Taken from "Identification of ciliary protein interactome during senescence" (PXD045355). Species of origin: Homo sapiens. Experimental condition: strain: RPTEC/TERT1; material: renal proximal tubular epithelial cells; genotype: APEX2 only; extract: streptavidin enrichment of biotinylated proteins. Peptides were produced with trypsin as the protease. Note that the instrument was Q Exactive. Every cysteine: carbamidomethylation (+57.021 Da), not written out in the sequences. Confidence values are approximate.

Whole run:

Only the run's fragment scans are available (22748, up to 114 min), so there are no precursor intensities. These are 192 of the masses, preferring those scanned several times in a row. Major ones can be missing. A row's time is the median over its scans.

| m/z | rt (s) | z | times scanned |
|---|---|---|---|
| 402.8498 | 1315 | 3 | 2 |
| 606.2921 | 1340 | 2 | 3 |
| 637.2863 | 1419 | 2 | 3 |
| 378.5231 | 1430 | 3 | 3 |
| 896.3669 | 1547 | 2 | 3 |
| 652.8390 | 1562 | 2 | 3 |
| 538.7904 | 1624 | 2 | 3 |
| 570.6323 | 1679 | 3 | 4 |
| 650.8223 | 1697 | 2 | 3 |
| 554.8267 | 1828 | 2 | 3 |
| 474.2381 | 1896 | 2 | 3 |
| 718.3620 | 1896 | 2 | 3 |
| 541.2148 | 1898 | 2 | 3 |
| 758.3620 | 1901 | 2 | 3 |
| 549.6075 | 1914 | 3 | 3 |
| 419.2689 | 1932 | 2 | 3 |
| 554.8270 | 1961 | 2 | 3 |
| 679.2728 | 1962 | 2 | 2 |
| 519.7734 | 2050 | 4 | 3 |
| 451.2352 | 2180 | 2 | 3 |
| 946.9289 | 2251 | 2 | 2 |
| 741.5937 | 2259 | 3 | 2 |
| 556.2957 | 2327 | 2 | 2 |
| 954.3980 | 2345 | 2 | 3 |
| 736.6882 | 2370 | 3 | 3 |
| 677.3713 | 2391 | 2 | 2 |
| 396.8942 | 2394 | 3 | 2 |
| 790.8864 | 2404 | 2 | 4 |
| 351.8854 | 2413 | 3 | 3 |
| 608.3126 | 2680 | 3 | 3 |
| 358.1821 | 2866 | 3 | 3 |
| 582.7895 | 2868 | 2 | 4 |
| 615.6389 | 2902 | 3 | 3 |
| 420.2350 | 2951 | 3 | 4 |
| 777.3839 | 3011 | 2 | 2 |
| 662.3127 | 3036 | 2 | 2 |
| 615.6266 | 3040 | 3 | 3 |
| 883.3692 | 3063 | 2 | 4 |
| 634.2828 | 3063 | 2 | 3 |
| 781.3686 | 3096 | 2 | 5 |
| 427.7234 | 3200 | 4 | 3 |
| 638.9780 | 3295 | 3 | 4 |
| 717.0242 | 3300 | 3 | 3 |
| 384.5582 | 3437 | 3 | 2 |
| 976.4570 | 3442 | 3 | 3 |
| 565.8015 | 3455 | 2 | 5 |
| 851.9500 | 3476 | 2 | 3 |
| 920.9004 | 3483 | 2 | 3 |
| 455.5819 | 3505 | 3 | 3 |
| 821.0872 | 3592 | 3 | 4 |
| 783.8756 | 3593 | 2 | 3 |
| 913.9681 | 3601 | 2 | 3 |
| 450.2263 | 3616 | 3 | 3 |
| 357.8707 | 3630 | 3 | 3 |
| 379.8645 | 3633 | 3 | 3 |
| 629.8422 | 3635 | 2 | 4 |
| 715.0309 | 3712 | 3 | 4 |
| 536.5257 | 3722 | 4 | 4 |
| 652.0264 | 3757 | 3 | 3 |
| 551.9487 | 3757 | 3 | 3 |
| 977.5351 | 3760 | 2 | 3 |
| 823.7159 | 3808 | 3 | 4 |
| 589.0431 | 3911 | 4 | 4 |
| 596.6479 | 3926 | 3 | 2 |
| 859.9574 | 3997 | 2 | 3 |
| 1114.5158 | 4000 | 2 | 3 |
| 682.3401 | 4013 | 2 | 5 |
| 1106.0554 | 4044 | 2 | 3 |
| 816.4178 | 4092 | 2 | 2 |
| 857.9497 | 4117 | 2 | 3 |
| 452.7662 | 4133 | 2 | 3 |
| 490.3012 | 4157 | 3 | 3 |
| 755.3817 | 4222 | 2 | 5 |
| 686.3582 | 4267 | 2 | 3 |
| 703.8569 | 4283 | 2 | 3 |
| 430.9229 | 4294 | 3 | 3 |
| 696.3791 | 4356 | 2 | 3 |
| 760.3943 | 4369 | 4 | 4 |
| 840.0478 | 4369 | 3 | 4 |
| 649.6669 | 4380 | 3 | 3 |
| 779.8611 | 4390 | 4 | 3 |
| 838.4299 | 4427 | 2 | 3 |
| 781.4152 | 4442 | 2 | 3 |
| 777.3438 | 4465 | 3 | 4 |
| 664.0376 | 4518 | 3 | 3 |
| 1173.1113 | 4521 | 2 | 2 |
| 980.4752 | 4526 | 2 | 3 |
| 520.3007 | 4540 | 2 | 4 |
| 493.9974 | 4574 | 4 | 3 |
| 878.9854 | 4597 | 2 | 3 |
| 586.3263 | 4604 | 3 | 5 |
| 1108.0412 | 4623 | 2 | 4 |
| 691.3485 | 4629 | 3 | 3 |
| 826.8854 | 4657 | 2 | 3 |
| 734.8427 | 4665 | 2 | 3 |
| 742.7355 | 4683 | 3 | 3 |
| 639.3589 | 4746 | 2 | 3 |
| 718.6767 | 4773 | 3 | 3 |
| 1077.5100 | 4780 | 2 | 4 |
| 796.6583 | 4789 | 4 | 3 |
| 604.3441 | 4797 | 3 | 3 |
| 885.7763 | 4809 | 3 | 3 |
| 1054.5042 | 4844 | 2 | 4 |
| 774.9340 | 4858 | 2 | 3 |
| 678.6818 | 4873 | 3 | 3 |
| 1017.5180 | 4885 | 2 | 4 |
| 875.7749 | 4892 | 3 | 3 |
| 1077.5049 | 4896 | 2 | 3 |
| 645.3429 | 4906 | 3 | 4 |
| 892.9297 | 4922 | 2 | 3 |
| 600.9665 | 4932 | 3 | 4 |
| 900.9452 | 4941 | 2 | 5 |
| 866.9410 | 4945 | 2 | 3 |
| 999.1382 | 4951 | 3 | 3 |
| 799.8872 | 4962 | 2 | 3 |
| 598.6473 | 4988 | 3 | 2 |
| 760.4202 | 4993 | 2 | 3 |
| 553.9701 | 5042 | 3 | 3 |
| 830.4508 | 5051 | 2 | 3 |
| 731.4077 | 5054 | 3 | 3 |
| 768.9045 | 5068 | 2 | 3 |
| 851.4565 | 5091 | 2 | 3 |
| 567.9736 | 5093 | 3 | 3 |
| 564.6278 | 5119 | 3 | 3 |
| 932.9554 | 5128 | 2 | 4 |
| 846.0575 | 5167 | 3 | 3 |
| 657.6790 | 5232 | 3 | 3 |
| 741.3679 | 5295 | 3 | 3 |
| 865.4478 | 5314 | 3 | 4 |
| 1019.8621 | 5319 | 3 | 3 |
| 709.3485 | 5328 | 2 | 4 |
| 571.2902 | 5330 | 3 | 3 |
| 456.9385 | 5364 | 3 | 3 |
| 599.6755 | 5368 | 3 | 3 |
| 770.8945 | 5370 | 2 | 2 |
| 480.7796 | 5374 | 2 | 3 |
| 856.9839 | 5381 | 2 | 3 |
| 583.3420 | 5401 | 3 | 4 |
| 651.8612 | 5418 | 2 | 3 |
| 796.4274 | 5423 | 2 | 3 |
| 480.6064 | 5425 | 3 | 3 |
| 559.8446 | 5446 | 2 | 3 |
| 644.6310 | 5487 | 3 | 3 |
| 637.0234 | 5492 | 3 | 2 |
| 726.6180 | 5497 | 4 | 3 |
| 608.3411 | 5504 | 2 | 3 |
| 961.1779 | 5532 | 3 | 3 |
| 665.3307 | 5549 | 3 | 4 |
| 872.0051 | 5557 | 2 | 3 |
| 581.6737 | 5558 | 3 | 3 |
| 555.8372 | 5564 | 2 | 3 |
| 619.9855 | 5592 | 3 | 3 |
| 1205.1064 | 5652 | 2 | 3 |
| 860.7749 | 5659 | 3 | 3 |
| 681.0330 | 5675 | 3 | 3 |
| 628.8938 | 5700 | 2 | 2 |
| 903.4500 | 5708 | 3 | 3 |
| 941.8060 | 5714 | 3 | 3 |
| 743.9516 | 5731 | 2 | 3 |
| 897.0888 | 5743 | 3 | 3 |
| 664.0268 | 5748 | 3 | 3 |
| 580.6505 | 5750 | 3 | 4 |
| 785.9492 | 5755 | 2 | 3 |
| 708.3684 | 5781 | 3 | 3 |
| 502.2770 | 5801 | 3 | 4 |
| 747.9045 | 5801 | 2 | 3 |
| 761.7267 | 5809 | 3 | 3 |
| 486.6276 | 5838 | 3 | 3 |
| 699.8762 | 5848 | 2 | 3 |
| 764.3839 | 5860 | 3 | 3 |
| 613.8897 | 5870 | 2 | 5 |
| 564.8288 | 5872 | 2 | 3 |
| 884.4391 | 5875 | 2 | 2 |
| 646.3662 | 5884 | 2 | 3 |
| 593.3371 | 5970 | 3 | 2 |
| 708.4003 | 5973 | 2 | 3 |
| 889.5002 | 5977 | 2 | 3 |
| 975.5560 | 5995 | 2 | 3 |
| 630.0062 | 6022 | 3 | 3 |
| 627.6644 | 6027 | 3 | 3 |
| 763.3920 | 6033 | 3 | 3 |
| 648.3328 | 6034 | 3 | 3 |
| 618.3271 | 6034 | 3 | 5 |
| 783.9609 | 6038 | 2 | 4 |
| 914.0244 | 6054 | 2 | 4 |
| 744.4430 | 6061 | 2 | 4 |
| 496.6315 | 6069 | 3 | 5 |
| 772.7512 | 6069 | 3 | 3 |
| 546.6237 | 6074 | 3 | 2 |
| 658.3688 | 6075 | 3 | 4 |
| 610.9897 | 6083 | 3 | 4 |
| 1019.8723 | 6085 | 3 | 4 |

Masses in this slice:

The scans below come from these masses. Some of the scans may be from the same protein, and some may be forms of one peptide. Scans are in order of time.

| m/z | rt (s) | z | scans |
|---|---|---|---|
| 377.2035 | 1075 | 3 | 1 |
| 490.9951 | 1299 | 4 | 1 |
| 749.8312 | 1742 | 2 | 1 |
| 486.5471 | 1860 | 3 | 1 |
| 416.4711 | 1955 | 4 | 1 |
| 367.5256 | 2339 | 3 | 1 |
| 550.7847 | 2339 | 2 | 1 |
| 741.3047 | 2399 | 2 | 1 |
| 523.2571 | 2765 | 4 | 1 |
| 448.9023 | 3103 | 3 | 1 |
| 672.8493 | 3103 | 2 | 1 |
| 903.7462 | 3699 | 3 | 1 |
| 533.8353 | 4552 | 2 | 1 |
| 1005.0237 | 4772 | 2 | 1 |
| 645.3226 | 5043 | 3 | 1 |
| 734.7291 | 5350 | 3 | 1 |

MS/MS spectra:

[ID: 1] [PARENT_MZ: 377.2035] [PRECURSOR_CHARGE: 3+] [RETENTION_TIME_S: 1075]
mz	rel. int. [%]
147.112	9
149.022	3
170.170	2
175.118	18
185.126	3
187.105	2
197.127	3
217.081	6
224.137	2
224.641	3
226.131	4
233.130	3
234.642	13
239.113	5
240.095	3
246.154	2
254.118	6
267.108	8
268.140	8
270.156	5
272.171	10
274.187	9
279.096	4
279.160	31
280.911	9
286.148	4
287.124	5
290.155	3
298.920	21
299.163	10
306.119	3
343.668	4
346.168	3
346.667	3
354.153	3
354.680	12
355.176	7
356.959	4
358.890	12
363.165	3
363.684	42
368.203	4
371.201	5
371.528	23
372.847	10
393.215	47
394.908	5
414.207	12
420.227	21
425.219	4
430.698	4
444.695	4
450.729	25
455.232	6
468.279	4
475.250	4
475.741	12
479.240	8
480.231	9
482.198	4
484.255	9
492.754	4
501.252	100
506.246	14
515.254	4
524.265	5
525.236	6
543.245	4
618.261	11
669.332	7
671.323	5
Labelled peaks:
y1 175.118
y2 272.171
y4++ 279.160
y6++ 393.215
y7++ 450.729
y8++ 501.252
y4-H2O++ 270.156
y5-NH3 669.332
prec-H2O+++ 371.201
prec-NH3+++ 371.528
First choice: KTDVEERPR (confidence 0.99)

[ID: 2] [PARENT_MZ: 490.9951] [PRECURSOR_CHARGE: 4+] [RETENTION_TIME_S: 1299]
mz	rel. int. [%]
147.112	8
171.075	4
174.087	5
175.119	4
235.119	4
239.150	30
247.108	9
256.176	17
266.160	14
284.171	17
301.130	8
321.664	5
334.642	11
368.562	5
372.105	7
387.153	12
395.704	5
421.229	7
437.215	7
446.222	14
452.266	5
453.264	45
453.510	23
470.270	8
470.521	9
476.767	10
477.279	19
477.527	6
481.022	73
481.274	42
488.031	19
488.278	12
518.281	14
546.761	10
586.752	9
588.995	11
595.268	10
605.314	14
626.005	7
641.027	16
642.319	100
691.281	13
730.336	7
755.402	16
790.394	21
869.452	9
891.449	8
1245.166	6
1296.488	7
Labelled peaks:
y1 147.112
y2 284.171
y3 421.229
y4 518.281
y5 605.314
y7 790.394
y7++ 395.704
y8 891.449
y8++ 446.222
y10++ 546.761
b2 256.176
b6 642.319
b6++ 321.664
b7 755.402
b8 869.452
y2-H2O 266.160
y8-H2O++ 437.215
y11-NH3++ 595.268
b2-NH3 239.150
PH internal 235.119
PSSD internal 387.153
First choice: VRPSSDLNNSTGQSPHHK (confidence 0.99)

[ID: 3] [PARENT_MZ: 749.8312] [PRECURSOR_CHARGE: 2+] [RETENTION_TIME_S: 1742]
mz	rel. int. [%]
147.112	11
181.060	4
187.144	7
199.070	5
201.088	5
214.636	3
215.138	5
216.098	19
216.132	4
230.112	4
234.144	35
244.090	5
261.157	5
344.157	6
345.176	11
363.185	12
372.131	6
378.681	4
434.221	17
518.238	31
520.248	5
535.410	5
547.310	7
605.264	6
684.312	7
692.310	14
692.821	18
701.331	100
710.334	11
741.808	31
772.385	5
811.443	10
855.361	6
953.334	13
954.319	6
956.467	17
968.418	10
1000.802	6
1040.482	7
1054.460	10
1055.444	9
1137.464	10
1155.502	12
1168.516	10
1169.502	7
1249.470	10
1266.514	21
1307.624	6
Labelled peaks:
y1 147.112
y2 261.157
y4 518.238
y5 605.264
y6 692.310
y9 1054.460
y10 1155.502
b2 216.098
b3 344.157
b2-NH3 199.070
PCN internal 372.131
First choice: SQQTSFQSSPCNK (confidence 0.99)

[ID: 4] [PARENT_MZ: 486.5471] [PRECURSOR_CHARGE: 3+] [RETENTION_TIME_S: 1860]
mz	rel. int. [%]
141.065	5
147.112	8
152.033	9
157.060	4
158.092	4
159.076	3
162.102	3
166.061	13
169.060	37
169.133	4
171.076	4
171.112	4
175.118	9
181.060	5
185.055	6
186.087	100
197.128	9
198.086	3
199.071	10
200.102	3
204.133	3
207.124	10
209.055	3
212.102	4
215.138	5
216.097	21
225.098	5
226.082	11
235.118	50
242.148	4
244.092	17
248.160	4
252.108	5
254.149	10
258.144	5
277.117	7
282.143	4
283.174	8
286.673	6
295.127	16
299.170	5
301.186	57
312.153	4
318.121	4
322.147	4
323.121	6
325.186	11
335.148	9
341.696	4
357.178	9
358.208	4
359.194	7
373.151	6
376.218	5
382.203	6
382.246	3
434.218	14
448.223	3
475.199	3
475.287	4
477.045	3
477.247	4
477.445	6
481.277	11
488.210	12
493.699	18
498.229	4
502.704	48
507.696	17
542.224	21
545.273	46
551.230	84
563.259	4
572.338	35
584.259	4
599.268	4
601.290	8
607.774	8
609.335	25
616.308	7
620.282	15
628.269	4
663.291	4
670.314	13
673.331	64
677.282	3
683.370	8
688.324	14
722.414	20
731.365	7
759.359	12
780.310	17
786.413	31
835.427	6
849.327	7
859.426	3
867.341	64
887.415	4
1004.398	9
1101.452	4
Labelled peaks:
y1 175.118
y2 335.148
y3 434.218
y4 563.259
y5 620.282
y6 780.310
y7 867.341
y8 1004.398
y8++ 502.704
y9 1101.452
y9++ 551.230
y10++ 607.774
b2 244.092
b3 357.178
y1-NH3 158.092
y2-NH3 318.121
y7-H2O 849.327
y8-H2O++ 493.699
y9-H2O++ 542.224
y11-H2O++ 663.291
b2-H2O 226.082
a2 216.097
EIPH internal 477.247
First choice: NEIPHSCGEVCR (confidence 0.99)
Probable co-eluting peptide: SREDLSAQPVQTK [z=3] - y1 147.112, y2 248.160, y3 376.218, y4 475.287, b4 488.210, y5 572.338, b5 601.290, b6 688.324, b7 759.359, b8 887.415

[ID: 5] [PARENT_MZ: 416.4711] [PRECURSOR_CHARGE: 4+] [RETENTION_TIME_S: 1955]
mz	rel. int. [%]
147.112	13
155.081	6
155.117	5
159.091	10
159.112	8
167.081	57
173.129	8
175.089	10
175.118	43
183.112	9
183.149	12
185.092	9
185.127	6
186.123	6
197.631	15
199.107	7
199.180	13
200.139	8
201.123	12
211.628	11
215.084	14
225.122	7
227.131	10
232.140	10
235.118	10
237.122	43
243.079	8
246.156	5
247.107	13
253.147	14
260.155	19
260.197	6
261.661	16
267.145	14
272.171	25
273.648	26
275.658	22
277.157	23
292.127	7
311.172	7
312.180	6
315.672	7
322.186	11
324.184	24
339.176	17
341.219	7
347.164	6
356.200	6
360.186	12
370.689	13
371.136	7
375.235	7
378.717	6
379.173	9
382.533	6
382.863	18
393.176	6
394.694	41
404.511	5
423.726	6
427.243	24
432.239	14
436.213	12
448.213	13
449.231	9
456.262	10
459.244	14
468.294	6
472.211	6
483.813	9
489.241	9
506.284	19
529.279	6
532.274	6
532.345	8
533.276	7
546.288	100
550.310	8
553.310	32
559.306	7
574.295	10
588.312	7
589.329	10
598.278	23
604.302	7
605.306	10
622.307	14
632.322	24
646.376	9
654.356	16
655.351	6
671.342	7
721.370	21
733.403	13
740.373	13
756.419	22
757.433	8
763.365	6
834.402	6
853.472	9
Labelled peaks:
y1 175.118
y2 312.180
y3 449.231
y3++ 225.122
y4 546.288
y4++ 273.648
y6 756.419
y6++ 378.717
y7 853.472
y7++ 427.243
b2-H2O 243.079
b3-H2O 371.136
b5-H2O 598.278
QAR internal 356.200
First choice: EMQARPPPPIPHHR (confidence 0.90)

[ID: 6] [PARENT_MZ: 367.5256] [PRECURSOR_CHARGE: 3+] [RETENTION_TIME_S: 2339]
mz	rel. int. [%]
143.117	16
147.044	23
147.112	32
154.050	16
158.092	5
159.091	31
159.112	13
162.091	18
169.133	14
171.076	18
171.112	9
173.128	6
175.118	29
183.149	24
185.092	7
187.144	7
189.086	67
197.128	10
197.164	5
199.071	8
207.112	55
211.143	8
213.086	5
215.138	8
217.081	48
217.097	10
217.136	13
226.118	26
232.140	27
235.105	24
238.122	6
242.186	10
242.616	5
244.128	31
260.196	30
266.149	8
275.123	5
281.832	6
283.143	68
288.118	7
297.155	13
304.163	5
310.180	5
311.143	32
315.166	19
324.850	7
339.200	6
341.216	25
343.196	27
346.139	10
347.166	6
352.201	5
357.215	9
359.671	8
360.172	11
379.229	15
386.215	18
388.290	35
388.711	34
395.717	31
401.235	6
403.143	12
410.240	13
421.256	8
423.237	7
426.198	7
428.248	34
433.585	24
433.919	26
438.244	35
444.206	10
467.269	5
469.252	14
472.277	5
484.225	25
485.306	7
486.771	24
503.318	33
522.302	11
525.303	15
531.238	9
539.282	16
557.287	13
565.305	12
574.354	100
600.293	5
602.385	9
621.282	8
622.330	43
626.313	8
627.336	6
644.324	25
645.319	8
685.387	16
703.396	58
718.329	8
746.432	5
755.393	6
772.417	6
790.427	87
Labelled peaks:
y1 147.112
y2 260.196
y3 388.290
y4 503.318
y5 574.354
y6 703.396
y6++ 352.201
y7 790.427
y7++ 395.717
y8++ 469.252
y2-H2O 242.186
y4-H2O 485.306
y6-H2O 685.387
y6-H2O++ 343.196
y7-H2O 772.417
a2 283.143
SEA internal 288.118
ADK internal 315.166
DKI internal 357.215
SEAD internal 403.143
ADKI internal 428.248
EADK internal 444.206
First choice: YFSEADKIK (confidence 0.99)
Probable co-eluting peptide: ITSVAWSPHHDGR [z=4] - y1 175.118, b2 215.138, y2 232.140, y3 347.166, b4 401.235, b5 472.277, y4 484.225, y5 621.282

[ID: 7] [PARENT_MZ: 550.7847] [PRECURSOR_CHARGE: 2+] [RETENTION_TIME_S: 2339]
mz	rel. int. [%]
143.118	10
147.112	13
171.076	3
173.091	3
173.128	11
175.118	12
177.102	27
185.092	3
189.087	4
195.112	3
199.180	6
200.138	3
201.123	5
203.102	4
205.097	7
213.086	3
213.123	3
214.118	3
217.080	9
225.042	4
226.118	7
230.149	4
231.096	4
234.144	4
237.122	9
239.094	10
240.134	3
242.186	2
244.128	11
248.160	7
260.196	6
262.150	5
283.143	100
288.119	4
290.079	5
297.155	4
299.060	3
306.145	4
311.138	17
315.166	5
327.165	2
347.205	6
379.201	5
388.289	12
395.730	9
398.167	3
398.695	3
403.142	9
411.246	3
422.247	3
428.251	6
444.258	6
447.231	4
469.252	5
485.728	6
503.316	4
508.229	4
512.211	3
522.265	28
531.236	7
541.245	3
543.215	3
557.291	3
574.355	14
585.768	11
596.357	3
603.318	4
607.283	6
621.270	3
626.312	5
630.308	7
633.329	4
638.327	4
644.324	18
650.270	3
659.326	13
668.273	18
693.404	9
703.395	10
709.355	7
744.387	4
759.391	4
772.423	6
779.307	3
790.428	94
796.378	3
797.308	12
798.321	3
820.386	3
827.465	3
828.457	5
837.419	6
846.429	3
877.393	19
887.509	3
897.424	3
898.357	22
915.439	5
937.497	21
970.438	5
Same neutral mass as scan 6, at another charge and at about the same time. The peaks in common include scan 6's y1, y2, y3, y4, y5, y6, y7 and y8++.
Labelled peaks:
y1 147.112
y2 260.196
y3 388.289
y4 503.316
y5 574.355
y6 703.395
y7 790.428
y8 937.497
y8++ 469.252
b2 311.138
b3 398.167
y2-H2O 242.186
y7-H2O 772.423
a2 283.143
SEA internal 288.119
ADK internal 315.166
ADKI internal 428.251
First choice: YFSEADKIK (confidence 0.99)

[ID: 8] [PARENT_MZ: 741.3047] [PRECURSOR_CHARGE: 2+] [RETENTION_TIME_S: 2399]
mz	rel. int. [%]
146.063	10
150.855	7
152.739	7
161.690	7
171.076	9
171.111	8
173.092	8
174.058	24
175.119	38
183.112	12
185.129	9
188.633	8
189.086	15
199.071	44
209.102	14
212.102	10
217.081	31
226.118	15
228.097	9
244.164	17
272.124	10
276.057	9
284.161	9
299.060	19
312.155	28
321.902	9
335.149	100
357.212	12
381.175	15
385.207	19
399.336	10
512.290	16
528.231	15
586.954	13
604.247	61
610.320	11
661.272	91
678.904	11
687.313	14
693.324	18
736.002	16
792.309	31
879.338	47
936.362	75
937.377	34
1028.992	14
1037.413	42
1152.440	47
Labelled peaks:
y1 175.119
y2 335.149
y5 604.247
y6 661.272
y7 792.309
y8 879.338
y9 936.362
y10 1037.413
y11 1152.440
b2 217.081
b2-H2O 199.071
b3-H2O 312.155
b5-H2O 528.231
a2 189.086
GPG internal 212.102
First choice: ESLDTGSMGPGDCR (confidence 0.99)

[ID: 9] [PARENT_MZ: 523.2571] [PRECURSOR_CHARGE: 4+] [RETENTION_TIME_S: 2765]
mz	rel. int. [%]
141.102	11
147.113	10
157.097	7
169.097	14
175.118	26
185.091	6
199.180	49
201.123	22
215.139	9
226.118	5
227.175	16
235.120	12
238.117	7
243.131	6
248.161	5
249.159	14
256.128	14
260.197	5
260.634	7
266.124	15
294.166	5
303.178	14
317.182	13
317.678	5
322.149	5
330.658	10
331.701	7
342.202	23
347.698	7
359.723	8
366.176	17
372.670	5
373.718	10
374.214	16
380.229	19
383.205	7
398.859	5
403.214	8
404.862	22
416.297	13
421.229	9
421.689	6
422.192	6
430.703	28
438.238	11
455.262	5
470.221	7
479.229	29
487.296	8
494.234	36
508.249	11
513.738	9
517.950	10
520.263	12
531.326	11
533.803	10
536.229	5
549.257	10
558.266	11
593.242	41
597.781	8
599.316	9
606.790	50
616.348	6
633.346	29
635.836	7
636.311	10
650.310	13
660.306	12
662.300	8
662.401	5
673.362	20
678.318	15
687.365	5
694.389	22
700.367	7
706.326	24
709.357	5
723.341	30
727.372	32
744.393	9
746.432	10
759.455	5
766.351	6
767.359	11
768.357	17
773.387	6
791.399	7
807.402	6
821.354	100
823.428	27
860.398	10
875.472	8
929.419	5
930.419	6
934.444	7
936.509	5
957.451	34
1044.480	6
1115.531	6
Labelled peaks:
y1 175.118
y3++ 226.118
y4 508.249
y5 636.311
y6 723.341
y7 860.398
y7++ 430.703
y8 957.451
y8++ 479.229
y9 1044.480
y10++ 558.266
y11++ 606.790
y11+++ 404.862
y12++ 650.310
b3 366.176
b4 494.234
b6 678.318
b7 791.399
y7-NH3++ 422.192
y8-H2O++ 470.221
y9-H2O++ 513.738
y10-H2O++ 549.257
y11-H2O++ 597.781
b6-H2O 660.306
b6-H2O++ 330.658
b7-H2O 773.387
a2 201.123
SPA-H2O internal 238.117
SPA internal 256.128
SPH internal 322.149
First choice: DLHQPSLSPASPHSQGFER (confidence 0.99)
Probable co-eluting peptide: HRPELIEYDKLR [z=3] - b2 294.166, y3 416.297, b4 520.263, y4 531.326, b5 633.346, y5 694.389, b6 746.432, y6 823.428, b7 875.472, y7 936.509

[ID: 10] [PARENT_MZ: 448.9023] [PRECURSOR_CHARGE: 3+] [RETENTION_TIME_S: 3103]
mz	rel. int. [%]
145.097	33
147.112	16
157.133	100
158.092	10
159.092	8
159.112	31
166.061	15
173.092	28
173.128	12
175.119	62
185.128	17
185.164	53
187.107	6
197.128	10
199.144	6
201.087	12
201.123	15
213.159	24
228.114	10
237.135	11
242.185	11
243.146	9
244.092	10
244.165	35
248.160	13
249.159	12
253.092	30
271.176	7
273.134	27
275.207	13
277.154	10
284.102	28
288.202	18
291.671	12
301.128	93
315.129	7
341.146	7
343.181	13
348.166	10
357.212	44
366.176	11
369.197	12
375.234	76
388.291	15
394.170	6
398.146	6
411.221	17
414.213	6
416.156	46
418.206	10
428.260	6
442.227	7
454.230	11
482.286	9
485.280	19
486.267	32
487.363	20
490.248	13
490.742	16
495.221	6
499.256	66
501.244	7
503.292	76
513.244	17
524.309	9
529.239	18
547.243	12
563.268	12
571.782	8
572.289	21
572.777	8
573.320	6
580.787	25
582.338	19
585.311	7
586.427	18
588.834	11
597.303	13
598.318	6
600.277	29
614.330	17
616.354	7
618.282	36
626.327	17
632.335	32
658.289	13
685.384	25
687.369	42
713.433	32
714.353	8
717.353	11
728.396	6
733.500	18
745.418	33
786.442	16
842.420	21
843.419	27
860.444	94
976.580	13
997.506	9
Labelled peaks:
y1 175.119
y2 288.202
y3 375.234
y4 503.292
y5 632.335
y6 745.418
y7 860.444
y8 997.506
y8++ 499.256
y9++ 580.787
b2 185.128
b5 600.277
y1-NH3 158.092
y2-NH3 271.176
y4-H2O 485.280
y4-NH3 486.267
y4-H2O++ 243.146
y5-H2O 614.330
y6-NH3 728.396
y7-NH3 843.419
y8-H2O++ 490.248
y8-NH3++ 490.742
y9-H2O++ 571.782
a2 157.133
HDL internal 366.176
IYH internal 414.213
YHD internal 416.156
HDLE internal 495.221
IYHD internal 529.239
First choice: AIYHDLEQSIR (confidence 0.99)

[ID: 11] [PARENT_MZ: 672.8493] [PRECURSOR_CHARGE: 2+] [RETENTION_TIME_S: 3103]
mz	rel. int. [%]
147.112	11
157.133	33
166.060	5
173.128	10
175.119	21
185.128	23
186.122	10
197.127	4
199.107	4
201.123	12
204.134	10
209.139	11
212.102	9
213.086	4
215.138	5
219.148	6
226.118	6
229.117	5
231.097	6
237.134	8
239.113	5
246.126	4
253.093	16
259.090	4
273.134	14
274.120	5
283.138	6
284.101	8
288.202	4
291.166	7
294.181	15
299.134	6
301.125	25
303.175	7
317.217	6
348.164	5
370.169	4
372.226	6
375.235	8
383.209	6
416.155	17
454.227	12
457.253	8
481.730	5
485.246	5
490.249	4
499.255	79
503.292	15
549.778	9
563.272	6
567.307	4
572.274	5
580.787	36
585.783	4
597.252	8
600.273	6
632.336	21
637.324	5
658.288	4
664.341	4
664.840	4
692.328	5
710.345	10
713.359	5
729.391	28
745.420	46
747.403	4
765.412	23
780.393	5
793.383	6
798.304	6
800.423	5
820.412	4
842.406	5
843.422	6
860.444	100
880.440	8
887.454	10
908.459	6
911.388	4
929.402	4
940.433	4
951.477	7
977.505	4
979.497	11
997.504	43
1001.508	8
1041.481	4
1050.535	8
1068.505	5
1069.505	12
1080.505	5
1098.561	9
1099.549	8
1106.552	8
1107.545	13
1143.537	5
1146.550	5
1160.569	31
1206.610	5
The same neutral mass as scan 10, in a different charge state and at about the same time. The peaks in common include scan 10's y3, y4, y5, y6, y7, y8, y8++ and y9++.
Labelled peaks:
y1 175.119
y2 288.202
y3 375.235
y4 503.292
y5 632.336
y6 745.420
y7 860.444
y8 997.504
y8++ 499.255
y9 1160.569
y9++ 580.787
y10++ 637.324
b2 185.128
b4 485.246
b5 600.273
b6 713.359
b7 842.406
y7-NH3 843.422
y8-H2O 979.497
y8-H2O++ 490.249
y9-NH3 1143.537
y9-NH3++ 572.274
a2 157.133
a4 457.253
prec-NH3++ 664.341
SI-CO internal 173.128
SI internal 201.123
DL internal 229.117
HD internal 253.093
YHD internal 416.155
prec-NH3++ isotope 664.840
First choice: AIYHDLEQSIR (confidence 0.99)

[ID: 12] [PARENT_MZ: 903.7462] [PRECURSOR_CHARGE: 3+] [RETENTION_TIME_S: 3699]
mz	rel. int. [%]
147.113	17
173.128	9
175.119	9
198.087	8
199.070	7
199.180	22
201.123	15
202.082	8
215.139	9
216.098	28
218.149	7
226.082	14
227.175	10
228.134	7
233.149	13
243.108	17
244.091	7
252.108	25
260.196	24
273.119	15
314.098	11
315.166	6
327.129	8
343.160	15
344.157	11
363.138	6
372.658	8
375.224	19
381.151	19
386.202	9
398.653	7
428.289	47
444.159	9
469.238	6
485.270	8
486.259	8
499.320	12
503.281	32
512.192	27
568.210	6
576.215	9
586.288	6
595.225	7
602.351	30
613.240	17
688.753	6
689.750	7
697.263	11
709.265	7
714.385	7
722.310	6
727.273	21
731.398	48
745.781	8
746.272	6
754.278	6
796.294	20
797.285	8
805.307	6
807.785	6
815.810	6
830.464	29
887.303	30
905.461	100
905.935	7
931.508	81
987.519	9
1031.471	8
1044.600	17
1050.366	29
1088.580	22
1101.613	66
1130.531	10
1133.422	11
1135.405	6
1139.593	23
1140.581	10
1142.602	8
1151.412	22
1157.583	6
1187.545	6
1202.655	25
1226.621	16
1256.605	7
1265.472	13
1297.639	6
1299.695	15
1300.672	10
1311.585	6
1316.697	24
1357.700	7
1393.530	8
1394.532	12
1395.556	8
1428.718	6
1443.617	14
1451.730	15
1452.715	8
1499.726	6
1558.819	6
Labelled peaks:
y1 147.113
y2 260.196
y3 375.224
y4 503.281
y5 602.351
y6 731.398
y7 830.464
y8 931.508
y9 1044.600
y10 1101.613
y11 1202.655
y12 1316.697
y14 1558.819
b2 252.108
b3 381.151
b4 512.192
b5 613.240
b6 727.273
b7 887.303
b7++ 444.159
b8 1050.366
b9 1151.412
b9++ 576.215
b10 1265.472
b11 1393.530
b11++ 697.263
b12++ 754.278
y4-H2O 485.270
y4-NH3 486.259
y12-NH3 1299.695
y13-NH3++ 714.385
b3-H2O 363.138
b5-H2O 595.225
b6-H2O 709.265
b9-H2O 1133.422
b11-NH3++ 688.753
b12-NH3++ 745.781
b13-NH3++ 796.294
TV-CO internal 173.128
TN-H2O internal 198.087
TV internal 201.123
LT internal 215.139
TN internal 216.098
NE-H2O internal 226.082
VQ internal 228.134
NQ internal 243.108
NE internal 244.091
NTG internal 273.119
VQD internal 343.160
TNQ internal 344.157
NTGL internal 386.202
b11 isotope 1394.532
First choice: HNEMTNCYTNQNTGLTVEVQDLK (confidence 0.99)

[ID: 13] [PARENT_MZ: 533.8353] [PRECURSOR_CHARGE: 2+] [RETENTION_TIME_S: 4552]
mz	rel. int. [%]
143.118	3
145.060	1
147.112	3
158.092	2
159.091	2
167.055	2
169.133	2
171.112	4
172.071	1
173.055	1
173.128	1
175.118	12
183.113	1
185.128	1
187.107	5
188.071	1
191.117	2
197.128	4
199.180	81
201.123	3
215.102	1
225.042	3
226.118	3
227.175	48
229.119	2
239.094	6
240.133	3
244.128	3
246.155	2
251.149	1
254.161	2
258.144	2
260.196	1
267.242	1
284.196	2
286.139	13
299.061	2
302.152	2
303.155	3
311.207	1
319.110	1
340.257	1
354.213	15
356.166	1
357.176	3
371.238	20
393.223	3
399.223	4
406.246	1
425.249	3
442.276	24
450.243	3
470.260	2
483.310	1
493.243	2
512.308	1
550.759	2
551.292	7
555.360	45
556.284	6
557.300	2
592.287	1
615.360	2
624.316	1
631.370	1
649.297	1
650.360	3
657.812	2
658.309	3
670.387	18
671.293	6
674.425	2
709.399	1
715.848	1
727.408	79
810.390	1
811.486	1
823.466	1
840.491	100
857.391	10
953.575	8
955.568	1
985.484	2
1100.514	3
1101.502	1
Labelled peaks:
y1 175.118
y3 371.238
y4 442.276
y5 555.360
y6 670.387
y7 727.408
y8 840.491
y9 953.575
b2 227.175
b3 340.257
b5 512.308
y1-NH3 158.092
y3-NH3 354.213
y4-NH3 425.249
y7-H2O 709.399
y8-NH3 823.466
a2 199.180
LG-CO internal 143.118
GD-CO internal 145.060
PV-CO internal 169.133
LG internal 171.112
GD internal 173.055
LA internal 185.128
PV internal 197.128
DL-CO internal 201.123
DL internal 229.119
LLG internal 284.196
LGD internal 286.139
GDLA internal 357.176
LLGD internal 399.223
First choice: LLLGDLAPVR (confidence 0.99)

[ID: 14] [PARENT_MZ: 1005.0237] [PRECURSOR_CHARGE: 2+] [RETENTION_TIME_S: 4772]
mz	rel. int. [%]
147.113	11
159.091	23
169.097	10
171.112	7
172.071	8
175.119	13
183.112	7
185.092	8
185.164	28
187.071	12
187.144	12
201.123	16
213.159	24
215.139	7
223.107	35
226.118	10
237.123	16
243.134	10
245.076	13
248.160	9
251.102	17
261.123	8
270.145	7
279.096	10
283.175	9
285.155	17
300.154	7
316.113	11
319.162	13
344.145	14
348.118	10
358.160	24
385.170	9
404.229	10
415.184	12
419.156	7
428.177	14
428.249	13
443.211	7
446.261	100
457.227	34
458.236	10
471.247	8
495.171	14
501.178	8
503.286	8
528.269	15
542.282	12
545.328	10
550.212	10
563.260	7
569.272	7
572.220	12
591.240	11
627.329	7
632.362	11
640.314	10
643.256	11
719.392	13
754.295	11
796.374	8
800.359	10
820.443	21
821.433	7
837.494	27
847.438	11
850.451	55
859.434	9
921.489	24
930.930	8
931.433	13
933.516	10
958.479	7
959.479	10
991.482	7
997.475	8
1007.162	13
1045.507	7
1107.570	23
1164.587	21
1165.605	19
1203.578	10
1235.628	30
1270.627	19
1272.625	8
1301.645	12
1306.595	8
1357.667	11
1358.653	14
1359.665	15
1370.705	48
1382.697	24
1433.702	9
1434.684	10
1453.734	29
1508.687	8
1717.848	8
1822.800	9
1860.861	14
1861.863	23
Labelled peaks:
y1 147.113
y2 248.160
y4 446.261
y5 545.328
y6 632.362
y7 719.392
y8 820.443
y9 933.516
y11 1164.587
y12 1235.628
y13 1382.697
y14 1453.734
b2 213.159
b4 457.227
b6 627.329
y4-H2O 428.249
b12-H2O 1272.625
b13-H2O 1359.665
a2 185.164
PTT internal 300.154
EDV internal 344.145
IED internal 358.160
EDVA internal 415.184
First choice: VIEDVAFACALTSSVPTTK (confidence 0.90)

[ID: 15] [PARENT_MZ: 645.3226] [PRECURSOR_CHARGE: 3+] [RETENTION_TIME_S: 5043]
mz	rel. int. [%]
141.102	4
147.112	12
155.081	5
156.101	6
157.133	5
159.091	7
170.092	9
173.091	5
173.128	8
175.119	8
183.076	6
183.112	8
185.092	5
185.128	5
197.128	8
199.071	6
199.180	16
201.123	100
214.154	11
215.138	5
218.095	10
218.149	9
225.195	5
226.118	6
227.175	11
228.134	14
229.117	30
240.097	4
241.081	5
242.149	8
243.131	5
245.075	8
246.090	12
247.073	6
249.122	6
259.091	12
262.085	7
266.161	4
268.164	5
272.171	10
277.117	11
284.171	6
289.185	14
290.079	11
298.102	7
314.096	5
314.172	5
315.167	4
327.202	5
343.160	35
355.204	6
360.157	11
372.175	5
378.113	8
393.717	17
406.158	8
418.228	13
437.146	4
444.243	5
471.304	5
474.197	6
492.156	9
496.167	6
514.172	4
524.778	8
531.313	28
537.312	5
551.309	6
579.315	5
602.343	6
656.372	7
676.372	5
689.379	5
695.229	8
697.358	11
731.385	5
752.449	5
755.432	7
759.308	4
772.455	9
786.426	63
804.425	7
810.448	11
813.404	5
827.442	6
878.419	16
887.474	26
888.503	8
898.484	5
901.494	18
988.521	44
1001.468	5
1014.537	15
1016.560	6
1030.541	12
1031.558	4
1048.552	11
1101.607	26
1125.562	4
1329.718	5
Labelled peaks:
y1 175.119
y2 272.171
y4 471.304
y5 602.343
y6 689.379
y7 786.426
y7++ 393.717
y8 887.474
y8++ 444.243
y9 988.521
y10 1101.607
y10++ 551.309
y12 1329.718
b2 229.117
b3 343.160
b4 474.197
a2 201.123
a3 315.167
MDI internal 360.157
MMD internal 378.113
NMMD internal 492.156
First choice: DINMMDILTTPSMAKPR (confidence 0.99)

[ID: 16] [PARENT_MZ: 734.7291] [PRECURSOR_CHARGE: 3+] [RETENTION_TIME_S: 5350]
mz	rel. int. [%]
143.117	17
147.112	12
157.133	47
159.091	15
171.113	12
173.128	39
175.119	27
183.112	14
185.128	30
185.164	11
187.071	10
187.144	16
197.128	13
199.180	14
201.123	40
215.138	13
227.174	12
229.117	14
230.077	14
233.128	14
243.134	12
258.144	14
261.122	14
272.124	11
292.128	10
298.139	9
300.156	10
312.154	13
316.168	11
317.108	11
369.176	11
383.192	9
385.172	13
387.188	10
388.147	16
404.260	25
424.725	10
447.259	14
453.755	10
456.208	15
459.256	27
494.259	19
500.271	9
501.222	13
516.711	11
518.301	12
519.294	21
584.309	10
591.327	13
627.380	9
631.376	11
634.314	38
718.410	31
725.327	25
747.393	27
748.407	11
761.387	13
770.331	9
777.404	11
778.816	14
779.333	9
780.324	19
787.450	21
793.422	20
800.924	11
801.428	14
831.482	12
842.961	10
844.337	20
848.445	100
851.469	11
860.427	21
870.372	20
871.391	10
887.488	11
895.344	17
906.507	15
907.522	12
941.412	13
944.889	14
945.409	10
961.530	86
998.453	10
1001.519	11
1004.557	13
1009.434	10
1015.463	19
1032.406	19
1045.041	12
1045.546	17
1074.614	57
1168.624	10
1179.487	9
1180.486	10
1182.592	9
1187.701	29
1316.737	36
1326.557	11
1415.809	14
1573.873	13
Labelled peaks:
y1 175.119
y3 404.260
y5 634.314
y6 747.393
y7 848.445
y7++ 424.725
y8 961.530
y9 1074.614
y10 1187.701
y11 1316.737
y12 1415.809
y14 1573.873
y14++ 787.450
y15++ 851.469
y18++ 1001.519
y19++ 1045.041
b2 201.123
b10 1015.463
y15-NH3++ 842.961
b2-H2O 183.112
b3-H2O 298.139
b8-NH3 770.331
a2 173.128
SAV internal 258.144
AVE internal 300.156
SDN internal 317.108
SAVE internal 387.188
SDNA internal 388.147
y19++ isotope 1045.546
First choice: LSDNAQSAVEILLTIDDTKR (confidence 0.90)

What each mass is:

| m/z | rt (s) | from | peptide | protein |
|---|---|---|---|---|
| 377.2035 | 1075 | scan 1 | KTDVEERPR | HLTF |
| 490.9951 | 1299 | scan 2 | VRPSSDLNNSTGQSPHHK | MARK3 |
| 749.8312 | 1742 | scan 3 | SQQTSFQSSPCNK | NFX1 |
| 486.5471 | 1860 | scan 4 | NEIPHSCGEVCR | NFX1 |
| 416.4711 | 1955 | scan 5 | EMQARPPPPIPHHR | NFX1 |
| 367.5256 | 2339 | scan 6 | YFSEADKIK | IMPDH2 |
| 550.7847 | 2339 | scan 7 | YFSEADKIK | IMPDH2 |
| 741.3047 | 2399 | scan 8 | ESLDTGSMGPGDCR | KHNYN |
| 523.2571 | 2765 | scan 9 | DLHQPSLSPASPHSQGFER | OSBPL8 |
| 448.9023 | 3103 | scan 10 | AIYHDLEQSIR | PACSIN2 |
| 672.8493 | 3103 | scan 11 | AIYHDLEQSIR | PACSIN2 |
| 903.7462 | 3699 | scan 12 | HNEMTNCYTNQNTGLTVEVQDLK | MASTL |
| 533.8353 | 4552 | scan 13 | LLLGDLAPVR | ABCF3 |
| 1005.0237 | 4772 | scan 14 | VIEDVAFACALTSSVPTTK | HLTF |
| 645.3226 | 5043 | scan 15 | DINMMDILTTPSMAKPR | MASTL |
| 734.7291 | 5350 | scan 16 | LSDNAQSAVEILLTIDDTKR | MASTL |

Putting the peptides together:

- Scans 1 and 14: 2 peptides of Helicase-like transcription factor (HLTF, Q14527). These scans cover residues 434-452 and 468-476 of its 1009 residues.
- Scans 3, 4 and 5: 3 peptides of Transcriptional repressor NF-X1 (NFX1, Q12986). These scans cover residues 82-94, 434-445 and 1079-1092 of its 1120 residues.
- Scans 12, 15 and 16: 3 peptides of Serine/threonine-protein kinase greatwall (MASTL, Q96GX5). These scans cover residues 185-201, 470-492 and 804-823 of its 879 residues.